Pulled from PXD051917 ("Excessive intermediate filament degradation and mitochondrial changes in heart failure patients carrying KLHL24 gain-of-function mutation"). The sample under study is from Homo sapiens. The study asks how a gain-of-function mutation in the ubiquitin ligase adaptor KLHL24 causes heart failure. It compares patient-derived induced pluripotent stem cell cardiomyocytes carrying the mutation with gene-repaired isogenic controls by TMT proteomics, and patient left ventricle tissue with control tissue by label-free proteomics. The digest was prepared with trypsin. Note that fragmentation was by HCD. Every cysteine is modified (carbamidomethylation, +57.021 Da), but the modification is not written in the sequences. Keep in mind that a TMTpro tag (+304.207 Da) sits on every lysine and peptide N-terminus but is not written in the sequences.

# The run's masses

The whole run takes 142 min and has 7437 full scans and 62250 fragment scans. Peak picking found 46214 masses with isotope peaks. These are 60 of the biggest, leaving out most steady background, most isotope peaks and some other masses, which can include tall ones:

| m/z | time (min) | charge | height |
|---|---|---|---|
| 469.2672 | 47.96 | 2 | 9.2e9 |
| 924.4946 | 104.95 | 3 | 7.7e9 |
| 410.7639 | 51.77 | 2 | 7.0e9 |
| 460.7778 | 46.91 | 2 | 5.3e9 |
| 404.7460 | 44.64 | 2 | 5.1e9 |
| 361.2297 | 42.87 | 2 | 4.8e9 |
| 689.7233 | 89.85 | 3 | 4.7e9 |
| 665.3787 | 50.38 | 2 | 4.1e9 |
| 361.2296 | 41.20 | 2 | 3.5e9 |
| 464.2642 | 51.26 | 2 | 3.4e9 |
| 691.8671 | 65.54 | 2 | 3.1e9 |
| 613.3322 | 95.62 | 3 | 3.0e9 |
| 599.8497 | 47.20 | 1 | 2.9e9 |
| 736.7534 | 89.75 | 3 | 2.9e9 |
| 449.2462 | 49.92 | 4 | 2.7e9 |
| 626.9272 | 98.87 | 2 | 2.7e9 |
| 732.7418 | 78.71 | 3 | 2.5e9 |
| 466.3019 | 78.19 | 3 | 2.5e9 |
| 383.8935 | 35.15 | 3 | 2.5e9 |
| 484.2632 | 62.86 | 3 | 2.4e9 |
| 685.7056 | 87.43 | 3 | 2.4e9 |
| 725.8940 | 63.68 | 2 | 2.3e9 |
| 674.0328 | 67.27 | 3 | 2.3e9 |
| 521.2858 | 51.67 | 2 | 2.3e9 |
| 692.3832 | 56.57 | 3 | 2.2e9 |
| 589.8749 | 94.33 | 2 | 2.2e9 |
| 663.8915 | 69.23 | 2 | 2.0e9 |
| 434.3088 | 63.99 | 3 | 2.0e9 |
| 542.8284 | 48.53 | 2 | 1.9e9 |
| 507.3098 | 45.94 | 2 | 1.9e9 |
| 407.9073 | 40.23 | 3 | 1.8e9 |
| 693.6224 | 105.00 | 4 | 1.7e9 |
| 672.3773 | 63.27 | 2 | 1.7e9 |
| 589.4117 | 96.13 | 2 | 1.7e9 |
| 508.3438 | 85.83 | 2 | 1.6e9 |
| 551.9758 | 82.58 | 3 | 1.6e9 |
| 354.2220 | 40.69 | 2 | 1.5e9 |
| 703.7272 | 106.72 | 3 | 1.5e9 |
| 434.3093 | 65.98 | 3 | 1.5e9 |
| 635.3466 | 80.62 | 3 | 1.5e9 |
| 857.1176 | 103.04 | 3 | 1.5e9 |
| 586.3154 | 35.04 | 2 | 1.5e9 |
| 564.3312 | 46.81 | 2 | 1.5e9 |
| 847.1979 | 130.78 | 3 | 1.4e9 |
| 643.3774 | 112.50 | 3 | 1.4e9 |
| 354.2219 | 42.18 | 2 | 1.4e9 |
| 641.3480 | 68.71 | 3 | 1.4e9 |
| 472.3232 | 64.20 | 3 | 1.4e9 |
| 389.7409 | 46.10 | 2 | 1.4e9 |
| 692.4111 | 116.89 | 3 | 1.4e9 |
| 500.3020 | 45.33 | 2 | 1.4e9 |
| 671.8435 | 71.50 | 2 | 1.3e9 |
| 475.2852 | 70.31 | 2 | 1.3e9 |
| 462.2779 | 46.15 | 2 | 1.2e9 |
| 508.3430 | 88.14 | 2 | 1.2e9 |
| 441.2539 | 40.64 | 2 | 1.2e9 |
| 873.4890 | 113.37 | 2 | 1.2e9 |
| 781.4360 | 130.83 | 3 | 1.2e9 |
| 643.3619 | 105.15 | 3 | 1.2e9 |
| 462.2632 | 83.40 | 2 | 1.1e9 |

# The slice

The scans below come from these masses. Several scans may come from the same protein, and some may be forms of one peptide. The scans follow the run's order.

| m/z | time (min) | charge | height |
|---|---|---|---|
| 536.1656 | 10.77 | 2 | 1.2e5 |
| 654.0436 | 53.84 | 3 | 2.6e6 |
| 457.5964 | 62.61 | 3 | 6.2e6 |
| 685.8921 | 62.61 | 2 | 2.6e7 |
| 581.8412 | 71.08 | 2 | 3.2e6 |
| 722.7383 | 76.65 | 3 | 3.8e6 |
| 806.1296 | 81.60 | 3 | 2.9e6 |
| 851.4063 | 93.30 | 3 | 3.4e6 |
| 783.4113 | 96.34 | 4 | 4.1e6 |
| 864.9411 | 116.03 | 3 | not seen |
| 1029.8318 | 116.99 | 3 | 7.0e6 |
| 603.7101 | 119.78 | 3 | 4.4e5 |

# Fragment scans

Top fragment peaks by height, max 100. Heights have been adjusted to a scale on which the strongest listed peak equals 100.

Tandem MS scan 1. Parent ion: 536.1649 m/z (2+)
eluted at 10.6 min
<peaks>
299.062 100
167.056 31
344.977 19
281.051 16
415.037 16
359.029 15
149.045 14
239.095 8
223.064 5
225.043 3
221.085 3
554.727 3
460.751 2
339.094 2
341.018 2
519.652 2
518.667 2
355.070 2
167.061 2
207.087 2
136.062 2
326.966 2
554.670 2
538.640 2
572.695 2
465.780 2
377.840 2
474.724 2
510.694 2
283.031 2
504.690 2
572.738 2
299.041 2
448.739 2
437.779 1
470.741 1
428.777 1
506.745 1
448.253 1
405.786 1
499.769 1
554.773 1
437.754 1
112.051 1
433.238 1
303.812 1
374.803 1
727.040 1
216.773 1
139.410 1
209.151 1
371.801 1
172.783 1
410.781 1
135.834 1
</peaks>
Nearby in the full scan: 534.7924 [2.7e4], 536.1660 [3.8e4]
Peptide matches: unassigned

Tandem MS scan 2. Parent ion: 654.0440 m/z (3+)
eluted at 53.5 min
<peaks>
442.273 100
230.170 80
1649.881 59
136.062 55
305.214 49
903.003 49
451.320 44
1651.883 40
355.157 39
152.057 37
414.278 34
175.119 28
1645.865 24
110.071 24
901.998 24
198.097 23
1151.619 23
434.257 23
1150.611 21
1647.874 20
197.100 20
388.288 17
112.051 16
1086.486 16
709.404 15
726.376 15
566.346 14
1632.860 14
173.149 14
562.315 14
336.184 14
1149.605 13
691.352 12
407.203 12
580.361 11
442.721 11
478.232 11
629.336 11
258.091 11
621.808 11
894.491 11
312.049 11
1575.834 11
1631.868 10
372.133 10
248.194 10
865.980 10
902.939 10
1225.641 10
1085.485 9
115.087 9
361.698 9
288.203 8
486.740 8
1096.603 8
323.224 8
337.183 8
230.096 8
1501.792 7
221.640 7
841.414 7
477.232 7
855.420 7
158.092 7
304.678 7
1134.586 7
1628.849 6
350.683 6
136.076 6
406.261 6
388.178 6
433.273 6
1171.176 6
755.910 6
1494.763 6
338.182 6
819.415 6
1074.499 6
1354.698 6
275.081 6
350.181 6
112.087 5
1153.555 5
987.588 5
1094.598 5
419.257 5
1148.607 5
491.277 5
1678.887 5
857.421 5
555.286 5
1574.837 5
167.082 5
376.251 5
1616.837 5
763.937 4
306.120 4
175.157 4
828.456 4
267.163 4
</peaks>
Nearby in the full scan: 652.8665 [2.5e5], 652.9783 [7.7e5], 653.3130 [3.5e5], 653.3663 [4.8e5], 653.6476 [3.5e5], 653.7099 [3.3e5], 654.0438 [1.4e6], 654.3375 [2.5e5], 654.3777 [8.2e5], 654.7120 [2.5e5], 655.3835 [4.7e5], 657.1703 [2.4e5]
Peptide matches:
1. EQEQKEEK - 0.90
Peaks accounted for:
305.214 intact tag
406.261 a1
434.257 b1
451.320 y1
562.315 b2
580.361 y2
691.352 b3
709.404 y3
763.937 y7++
819.415 b4

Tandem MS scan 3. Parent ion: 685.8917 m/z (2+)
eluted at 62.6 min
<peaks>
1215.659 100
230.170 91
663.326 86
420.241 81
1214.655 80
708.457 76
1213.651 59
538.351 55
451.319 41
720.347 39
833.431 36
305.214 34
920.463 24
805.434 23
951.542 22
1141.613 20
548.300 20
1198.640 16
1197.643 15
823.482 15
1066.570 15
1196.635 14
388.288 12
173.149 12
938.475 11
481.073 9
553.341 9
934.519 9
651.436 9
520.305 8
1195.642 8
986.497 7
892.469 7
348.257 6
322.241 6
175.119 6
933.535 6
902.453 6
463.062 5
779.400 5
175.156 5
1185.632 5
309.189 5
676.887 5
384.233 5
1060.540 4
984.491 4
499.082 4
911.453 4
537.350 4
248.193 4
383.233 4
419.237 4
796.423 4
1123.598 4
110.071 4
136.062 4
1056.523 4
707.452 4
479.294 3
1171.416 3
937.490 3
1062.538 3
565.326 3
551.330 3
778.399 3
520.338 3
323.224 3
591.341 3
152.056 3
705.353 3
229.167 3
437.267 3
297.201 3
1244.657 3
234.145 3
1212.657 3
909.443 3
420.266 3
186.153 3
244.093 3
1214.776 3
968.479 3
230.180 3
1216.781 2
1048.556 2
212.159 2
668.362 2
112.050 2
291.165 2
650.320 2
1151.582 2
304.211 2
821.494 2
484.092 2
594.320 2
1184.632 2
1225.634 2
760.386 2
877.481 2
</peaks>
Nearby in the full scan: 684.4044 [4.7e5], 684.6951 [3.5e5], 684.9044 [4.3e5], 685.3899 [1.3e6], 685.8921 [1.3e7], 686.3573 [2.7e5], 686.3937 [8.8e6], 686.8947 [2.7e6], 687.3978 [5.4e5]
Peptide matches:
1. NEDGLSK - 0.65
Peaks accounted for:
305.214 intact tag
451.319 y1
520.305 a2
520.338 y2-H2O
538.351 y2
548.300 b2
651.436 y3
663.326 b3
676.887 p-H2O++
708.457 y4
720.347 b4
805.434 a5
823.482 y5
833.431 b5
892.469 a6
902.453 b6-H2O
920.463 b6
934.519 y6-H2O

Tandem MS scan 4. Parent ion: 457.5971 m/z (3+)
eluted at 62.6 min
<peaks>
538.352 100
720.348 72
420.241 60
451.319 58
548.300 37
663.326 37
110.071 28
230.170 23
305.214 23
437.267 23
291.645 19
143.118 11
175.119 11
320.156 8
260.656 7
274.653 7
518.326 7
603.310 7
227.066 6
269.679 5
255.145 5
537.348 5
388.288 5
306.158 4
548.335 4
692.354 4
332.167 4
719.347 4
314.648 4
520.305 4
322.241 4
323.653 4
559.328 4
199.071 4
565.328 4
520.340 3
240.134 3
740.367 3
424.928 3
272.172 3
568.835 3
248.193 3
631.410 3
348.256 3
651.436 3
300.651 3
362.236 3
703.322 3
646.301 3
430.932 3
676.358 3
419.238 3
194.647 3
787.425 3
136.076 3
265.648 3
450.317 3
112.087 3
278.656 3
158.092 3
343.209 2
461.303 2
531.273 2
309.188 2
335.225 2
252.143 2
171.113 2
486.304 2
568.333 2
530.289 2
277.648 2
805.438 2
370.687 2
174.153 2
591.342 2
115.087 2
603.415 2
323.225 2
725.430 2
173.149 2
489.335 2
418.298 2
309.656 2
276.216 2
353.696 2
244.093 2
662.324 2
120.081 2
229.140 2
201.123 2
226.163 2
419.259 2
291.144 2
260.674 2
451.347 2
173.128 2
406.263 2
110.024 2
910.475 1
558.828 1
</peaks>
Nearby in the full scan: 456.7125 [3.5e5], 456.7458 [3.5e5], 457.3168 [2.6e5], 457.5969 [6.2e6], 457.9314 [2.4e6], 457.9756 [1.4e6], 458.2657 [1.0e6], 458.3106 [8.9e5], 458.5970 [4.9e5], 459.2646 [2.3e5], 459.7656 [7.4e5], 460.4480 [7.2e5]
Peptide matches:
1. NEDGLSK - 0.55
2. NEDGSLK - 0.10
The peaks leave doubt about the order of one residue pair.
Peaks accounted for (top candidate):
143.118 internal-GL-CO
171.113 internal-GL
173.128 internal-LS-CO
201.123 internal-LS
226.163 y1++
260.674 y2-H2O++
269.679 y2++
305.214 intact tag
419.259 b1
451.319 y1
520.305 a2
520.340 y2-H2O
530.289 b2-H2O
531.273 b2-NH3
538.352 y2
548.300 b2
646.301 b3-NH3
651.436 y3
663.326 b3
692.354 a4
703.322 b4-NH3
720.348 b4

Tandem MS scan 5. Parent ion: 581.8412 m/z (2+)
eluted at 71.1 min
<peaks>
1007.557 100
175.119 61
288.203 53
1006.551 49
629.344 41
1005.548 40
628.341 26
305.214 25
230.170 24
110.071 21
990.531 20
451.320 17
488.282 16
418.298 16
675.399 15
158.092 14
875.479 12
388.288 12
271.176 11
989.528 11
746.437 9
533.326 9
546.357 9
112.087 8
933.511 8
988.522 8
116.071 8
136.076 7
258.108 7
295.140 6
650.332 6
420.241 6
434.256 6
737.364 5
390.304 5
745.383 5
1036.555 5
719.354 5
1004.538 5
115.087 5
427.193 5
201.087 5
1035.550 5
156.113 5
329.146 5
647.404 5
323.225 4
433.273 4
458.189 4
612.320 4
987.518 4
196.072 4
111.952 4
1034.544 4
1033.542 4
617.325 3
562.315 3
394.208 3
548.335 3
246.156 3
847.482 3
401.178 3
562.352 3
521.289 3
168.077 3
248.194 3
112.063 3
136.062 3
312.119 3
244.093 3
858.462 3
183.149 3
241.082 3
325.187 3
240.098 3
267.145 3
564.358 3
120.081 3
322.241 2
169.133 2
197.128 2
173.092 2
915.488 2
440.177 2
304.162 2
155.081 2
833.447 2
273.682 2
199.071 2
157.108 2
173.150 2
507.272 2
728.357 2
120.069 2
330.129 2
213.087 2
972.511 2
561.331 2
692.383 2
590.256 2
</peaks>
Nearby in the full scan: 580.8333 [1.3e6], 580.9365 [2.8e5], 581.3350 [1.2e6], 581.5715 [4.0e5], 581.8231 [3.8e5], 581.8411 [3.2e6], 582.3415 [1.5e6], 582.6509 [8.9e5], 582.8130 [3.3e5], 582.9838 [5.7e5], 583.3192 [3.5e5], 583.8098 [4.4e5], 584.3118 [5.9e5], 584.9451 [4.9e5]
Peptide matches:
1. LQEAELR - 0.98
Peaks accounted for:
112.087 imm R-NH3
157.108 y1-H2O
158.092 y1-NH3
175.119 y1
271.176 y2-NH3
288.203 y2
305.214 intact tag
312.119 internal-EAE-H2O
329.146 internal-QEA
330.129 internal-EAE
390.304 a1
418.298 b1
458.189 internal-QEAE
488.282 y4
546.357 b2
617.325 y5
647.404 a3
675.399 b3
728.357 y6-NH3
745.383 y6
746.437 b4
847.482 a5
875.479 b5

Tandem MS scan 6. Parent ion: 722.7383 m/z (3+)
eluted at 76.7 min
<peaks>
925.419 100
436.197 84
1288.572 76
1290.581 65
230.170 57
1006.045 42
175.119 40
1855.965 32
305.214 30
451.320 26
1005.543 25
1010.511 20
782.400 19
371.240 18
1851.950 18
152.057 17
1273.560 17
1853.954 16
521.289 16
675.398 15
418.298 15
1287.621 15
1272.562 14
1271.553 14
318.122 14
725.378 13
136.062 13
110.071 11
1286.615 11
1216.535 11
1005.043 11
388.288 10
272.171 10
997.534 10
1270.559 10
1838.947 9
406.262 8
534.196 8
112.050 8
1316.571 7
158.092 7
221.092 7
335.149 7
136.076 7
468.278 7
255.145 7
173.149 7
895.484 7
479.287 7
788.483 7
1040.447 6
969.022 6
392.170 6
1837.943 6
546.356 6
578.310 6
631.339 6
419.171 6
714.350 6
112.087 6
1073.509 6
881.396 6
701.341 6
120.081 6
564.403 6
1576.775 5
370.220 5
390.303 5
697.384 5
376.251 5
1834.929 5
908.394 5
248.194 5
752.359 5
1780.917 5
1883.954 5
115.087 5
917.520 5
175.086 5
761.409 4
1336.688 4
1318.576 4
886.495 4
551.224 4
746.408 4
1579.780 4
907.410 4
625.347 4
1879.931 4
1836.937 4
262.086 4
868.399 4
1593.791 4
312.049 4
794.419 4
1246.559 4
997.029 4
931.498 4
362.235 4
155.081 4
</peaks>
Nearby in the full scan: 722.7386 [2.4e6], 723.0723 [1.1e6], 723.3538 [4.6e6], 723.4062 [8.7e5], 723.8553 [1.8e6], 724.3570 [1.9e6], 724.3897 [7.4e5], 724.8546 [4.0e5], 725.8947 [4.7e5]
Peptide matches:
1. LQELEQQREEQK - 0.90
Peaks accounted for:
112.087 imm R-NH3
305.214 intact tag
390.303 a1
418.298 b1
451.320 y1
546.356 b2
625.347 y7++
675.398 b3
746.408 y9++
788.483 b4
794.419 b10++
917.520 b5
Likely co-fragmented peptide: TDGFGIDTCR [z=2] - y1 175.119, y2 335.149, y3 436.197, b2 521.289, y4 551.224, b3 578.310, b4 725.378, b5 782.400, y7 868.399, b6 895.484, y8 925.419, b7 1010.511, y9 1040.447

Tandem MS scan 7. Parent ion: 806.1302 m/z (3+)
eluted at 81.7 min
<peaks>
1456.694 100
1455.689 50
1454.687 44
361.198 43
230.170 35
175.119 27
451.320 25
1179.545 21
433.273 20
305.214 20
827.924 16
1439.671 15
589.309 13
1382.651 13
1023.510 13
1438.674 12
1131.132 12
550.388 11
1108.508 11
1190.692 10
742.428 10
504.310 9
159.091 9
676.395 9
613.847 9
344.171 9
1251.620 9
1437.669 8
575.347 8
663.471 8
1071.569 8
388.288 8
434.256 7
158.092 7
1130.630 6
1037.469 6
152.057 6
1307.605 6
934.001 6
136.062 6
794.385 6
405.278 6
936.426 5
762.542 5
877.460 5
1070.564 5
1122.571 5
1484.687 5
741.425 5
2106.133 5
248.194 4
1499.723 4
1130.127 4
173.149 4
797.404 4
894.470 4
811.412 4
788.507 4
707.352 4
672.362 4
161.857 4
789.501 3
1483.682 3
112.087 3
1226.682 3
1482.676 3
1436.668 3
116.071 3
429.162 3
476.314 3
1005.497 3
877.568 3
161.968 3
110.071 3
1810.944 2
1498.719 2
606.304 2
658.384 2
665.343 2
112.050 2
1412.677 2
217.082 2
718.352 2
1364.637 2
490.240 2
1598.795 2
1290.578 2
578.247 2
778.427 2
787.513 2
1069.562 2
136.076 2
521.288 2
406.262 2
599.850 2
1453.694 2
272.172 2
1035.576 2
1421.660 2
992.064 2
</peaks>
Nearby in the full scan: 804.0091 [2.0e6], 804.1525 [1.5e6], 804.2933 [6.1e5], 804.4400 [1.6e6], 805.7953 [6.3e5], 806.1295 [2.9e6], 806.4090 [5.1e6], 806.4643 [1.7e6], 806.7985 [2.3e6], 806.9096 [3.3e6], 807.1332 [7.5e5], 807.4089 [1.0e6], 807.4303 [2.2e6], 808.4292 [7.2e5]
Peptide matches:
1. ESGSEKPSEDVLVK - 0.90
Peaks accounted for:
305.214 intact tag
406.262 a1
434.256 b1
451.320 y1
521.288 b2
550.388 y2
613.847 b6++
663.471 y3
665.343 b4
762.542 y4
794.385 b5
827.924 b10++
877.460 b11++
877.568 y5
934.001 b12++
992.064 y13++
1190.692 y8
1226.682 b6
Likely co-fragmented peptide: QAATMSEVEWR [z=2] - y1 175.119, y2 361.198, y3 490.240, b2 504.310, b3 575.347, y4 589.309, b4 676.395, y5 718.352, b6 894.470, y7 936.426, b7 1023.510, y8 1037.469, y9 1108.508, b8 1122.571, y10 1179.545, b9 1251.620

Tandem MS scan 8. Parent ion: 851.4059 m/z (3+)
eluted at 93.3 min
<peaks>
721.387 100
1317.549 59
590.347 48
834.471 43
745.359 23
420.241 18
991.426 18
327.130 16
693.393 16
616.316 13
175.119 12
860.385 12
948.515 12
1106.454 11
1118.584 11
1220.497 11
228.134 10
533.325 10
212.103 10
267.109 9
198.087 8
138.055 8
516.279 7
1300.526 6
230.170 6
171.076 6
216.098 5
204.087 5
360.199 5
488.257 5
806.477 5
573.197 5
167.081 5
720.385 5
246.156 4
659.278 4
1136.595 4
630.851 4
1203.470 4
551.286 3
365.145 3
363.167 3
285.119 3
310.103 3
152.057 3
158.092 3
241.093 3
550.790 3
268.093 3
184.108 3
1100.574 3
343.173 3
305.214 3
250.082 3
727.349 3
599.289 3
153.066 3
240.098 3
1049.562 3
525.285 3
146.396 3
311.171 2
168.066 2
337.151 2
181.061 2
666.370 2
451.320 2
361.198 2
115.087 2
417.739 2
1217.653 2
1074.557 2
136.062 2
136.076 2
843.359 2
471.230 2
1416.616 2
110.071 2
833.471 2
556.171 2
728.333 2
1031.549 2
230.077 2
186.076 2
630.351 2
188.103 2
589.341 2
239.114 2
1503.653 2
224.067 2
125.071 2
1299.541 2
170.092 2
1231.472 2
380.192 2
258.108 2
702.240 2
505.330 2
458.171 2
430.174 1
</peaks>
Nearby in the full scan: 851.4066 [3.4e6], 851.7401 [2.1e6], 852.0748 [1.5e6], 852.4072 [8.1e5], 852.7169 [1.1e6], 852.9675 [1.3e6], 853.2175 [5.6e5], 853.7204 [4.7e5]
Peptide matches:
1. DIGMLNTSVPNDMDEQQNAR - 0.99
Peaks accounted for:
158.092 y1-NH3
175.119 y1
184.108 internal-PN-CO
188.103 internal-NT-CO
198.087 internal-NT-H2O
212.103 internal-PN
216.098 internal-NT
228.134 internal-LN
230.077 internal-ND
240.098 internal-EQ-H2O
246.156 y2
258.108 internal-EQ
305.214 intact tag
311.171 internal-VPN
327.130 internal-PND
343.173 y3-NH3
360.199 y3
420.241 b1
458.171 internal-PNDM
471.230 y4-NH3
488.257 y4
505.330 a2
533.325 b2
573.197 internal-PNDMD
590.347 b3
599.289 y5-NH3
616.316 y5
659.278 y11++
693.393 a4
702.240 internal-PNDMDE
721.387 b4
727.349 y6-H2O
728.333 y6-NH3
745.359 y6
806.477 a5
834.471 b5
843.359 y7-NH3
860.385 y7
948.515 b6
991.426 y8
1031.549 b7-H2O
1049.562 b7
1106.454 y9
1118.584 b8-H2O
1136.595 b8
1203.470 y10-NH3
1217.653 b9-H2O
1220.497 y10
1299.541 y11-H2O
1300.526 y11-NH3
1317.549 y11
1416.616 y12
1503.653 y13

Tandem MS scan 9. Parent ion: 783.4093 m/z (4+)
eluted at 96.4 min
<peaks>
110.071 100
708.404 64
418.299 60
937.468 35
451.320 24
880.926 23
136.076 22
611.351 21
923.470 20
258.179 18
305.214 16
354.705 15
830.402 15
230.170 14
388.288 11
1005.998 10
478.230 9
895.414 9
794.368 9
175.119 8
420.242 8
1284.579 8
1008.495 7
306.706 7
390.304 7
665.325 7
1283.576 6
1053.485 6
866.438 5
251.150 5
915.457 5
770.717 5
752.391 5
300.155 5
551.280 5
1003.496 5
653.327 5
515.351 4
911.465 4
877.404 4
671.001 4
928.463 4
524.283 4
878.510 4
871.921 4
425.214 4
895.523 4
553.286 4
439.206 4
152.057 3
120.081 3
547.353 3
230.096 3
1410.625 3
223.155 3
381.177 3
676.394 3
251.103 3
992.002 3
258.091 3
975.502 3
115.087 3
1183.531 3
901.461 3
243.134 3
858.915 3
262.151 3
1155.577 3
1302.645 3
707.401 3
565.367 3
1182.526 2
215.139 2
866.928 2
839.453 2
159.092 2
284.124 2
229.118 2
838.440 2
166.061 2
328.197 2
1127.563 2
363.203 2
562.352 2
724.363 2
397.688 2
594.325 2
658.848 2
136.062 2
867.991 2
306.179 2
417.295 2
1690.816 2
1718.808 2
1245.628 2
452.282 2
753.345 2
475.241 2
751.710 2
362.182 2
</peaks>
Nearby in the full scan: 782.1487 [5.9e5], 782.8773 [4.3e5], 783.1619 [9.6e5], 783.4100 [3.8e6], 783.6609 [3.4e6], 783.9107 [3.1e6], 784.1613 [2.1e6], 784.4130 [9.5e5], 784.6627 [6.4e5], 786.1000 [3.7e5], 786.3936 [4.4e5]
Peptide matches:
1. DMNETLPGERPDTIHLEGLPCK - 0.99
Peaks accounted for:
110.071 imm H
215.139 internal-TL
223.155 internal-IH-CO
230.096 internal-PC-CO
243.134 internal-LE
251.150 internal-IH
258.091 internal-PC
284.124 internal-PGE
300.155 internal-LEG
305.214 intact tag
306.179 y2++
354.705 y3++
420.242 b1
451.320 y1
551.280 b2
594.325 y2-NH3
611.351 y2
665.325 b3
671.001 b15+++
708.404 y3
724.363 b10++
751.710 b17+++
770.717 b18+++
794.368 b4
830.402 b12++
871.921 b13-H2O++
877.404 b5-H2O
878.510 y5
880.926 b13++
895.414 b5
928.463 b14-H2O++
937.468 b14++
1005.998 b15++
1008.495 b6
1155.577 b18++

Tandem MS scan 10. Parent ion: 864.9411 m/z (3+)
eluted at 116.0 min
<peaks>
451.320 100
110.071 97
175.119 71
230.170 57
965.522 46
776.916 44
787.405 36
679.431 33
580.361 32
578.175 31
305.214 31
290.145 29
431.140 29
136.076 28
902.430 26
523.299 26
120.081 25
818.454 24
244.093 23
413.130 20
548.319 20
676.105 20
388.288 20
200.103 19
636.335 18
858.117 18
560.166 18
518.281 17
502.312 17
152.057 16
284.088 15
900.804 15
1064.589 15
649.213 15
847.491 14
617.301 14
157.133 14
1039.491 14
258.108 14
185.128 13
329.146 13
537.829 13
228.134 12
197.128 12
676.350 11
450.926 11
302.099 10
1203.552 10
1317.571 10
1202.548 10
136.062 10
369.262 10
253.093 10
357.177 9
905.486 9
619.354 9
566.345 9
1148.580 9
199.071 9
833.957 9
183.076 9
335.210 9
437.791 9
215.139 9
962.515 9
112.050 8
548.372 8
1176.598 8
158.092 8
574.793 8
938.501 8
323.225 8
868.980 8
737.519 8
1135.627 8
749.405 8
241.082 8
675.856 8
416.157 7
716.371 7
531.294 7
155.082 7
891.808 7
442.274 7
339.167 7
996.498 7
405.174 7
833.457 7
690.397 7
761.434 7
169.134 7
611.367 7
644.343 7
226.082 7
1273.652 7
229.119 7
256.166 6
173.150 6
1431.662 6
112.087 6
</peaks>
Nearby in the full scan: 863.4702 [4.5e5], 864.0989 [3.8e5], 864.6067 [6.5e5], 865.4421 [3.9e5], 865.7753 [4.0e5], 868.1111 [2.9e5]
Peptide matches: no peptide assigned

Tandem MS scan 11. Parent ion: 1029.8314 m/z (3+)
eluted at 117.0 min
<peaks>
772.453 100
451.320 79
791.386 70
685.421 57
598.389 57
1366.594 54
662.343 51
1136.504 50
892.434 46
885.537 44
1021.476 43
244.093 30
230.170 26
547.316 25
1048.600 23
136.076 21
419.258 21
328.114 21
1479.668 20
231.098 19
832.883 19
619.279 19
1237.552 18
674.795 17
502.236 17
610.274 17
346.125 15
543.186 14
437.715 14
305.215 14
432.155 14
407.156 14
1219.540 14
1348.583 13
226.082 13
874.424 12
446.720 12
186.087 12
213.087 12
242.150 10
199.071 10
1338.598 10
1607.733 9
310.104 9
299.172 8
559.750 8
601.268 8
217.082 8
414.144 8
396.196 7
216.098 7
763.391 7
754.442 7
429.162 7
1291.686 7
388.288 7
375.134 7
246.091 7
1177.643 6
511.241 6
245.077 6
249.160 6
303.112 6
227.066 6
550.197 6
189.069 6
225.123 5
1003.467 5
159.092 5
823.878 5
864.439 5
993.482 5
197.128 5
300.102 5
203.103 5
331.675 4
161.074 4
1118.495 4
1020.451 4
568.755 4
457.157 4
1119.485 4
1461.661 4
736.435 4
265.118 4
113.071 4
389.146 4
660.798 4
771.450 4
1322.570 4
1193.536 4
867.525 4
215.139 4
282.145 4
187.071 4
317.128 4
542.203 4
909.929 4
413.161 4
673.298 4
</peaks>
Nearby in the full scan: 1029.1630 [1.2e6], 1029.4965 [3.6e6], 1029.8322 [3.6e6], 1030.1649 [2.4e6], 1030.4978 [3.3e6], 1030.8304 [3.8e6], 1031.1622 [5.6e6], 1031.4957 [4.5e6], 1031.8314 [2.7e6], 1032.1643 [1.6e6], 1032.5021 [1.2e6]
Peptide matches:
1. NQDETEDTELQGMNEYLSSFK via the M+1 peak - 0.90
Peaks accounted for:
136.076 imm Y
161.074 internal-GM-CO
186.087 internal-QG
189.069 internal-GM
199.071 internal-DT-H2O
203.103 internal-ET-CO
213.087 internal-ET-H2O
216.098 internal-QD-CO
217.082 internal-DT
227.066 internal-DE-H2O
231.098 internal-ET
242.150 internal-LQ
244.093 internal-QD
245.077 internal-DE
246.091 internal-MN
299.172 internal-LQG
303.112 internal-GMN
305.215 intact tag
317.128 internal-QGM
328.114 internal-DET-H2O
346.125 internal-DET
375.134 internal-MNE
389.146 internal-NEY-H2O
407.156 internal-NEY
419.258 b1
432.155 internal-GMNE
451.320 y1
547.316 b2
598.389 y2
662.343 b3
685.421 y3
754.442 y4-H2O
763.391 a4
772.453 y4
791.386 b4
864.439 a5
867.525 y5-H2O
874.424 b5-H2O
885.537 y5
892.434 b5
993.482 a6
1003.467 b6-H2O
1021.476 b6
1048.600 y6
1118.495 b7-H2O
1119.485 b7-NH3
1136.504 b7
1177.643 y7
1219.540 b8-H2O
1237.552 b8
1291.686 y8
1338.598 a9
1348.583 b9-H2O
1366.594 b9
1461.661 b10-H2O
1479.668 b10
1607.733 b11

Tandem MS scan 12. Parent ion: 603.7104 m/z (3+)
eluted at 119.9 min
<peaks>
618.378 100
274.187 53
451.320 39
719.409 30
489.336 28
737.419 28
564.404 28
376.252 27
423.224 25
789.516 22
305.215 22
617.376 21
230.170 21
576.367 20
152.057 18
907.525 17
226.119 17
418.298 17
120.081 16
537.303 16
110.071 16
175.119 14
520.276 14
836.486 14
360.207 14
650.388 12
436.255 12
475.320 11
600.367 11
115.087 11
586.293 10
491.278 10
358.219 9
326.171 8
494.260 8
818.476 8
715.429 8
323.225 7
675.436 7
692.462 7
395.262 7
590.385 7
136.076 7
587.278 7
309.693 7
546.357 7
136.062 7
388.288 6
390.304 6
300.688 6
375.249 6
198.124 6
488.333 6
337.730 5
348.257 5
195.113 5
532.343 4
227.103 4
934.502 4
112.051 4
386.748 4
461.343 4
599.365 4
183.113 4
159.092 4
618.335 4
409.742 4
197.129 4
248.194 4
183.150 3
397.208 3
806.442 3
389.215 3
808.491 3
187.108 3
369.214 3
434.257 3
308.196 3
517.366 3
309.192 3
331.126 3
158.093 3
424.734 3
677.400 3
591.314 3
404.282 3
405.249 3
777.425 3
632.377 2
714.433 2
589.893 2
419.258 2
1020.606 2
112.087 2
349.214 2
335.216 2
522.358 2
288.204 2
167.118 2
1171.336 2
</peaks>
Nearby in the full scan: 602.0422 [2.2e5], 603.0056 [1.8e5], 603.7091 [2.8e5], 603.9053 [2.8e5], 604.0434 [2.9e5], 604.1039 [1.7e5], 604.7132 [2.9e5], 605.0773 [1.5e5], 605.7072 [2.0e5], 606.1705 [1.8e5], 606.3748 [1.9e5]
Peptide matches:
1. MTISVALPQLK - 0.99
Peaks accounted for:
305.215 intact tag
386.748 y4-NH3++
395.262 y4++
436.255 b1
451.320 y1
537.303 b2
564.404 y2
632.377 b3-H2O
650.388 b3
675.436 y3-NH3
692.462 y3
719.409 b4-H2O
737.419 b4
789.516 y4
808.491 a5
818.476 b5-H2O
836.486 b5
907.525 b6
1020.606 b7

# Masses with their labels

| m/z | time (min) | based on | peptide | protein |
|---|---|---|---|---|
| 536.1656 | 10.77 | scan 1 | unknown | - |
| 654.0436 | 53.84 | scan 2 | EQEQKEEK | AKAP17A |
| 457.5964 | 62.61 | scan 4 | NEDGLSK (uncertain) | - |
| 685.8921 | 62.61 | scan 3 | NEDGLSK (uncertain) | - |
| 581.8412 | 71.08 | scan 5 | LQEAELR | AKAP17A |
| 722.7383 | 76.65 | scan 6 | LQELEQQREEQK | AKAP17A |
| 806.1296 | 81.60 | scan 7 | ESGSEKPSEDVLVK | AKAP17A |
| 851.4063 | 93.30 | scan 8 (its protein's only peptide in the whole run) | DIGMLNTSVPNDMDEQQNAR | FBXO30 (rests on one peptide) |
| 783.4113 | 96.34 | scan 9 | DMNETLPGERPDTIHLEGLPCK | AKAP17A |
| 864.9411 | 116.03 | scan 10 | unknown | - |
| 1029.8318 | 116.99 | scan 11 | NQDETEDTELQGMNEYLSSFK via the M+1 peak | CHD4 |
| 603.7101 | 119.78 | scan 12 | MTISVALPQLK | AKAP17A |

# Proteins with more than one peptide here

- Scans 2, 5, 6, 7, 9 and 12: 6 peptides of A-kinase anchor protein 17A (AKAP17A, Q02040). These scans cover residues 30-40, 136-157, 163-176, 278-289, 390-397 and 409-415 of its 695 residues.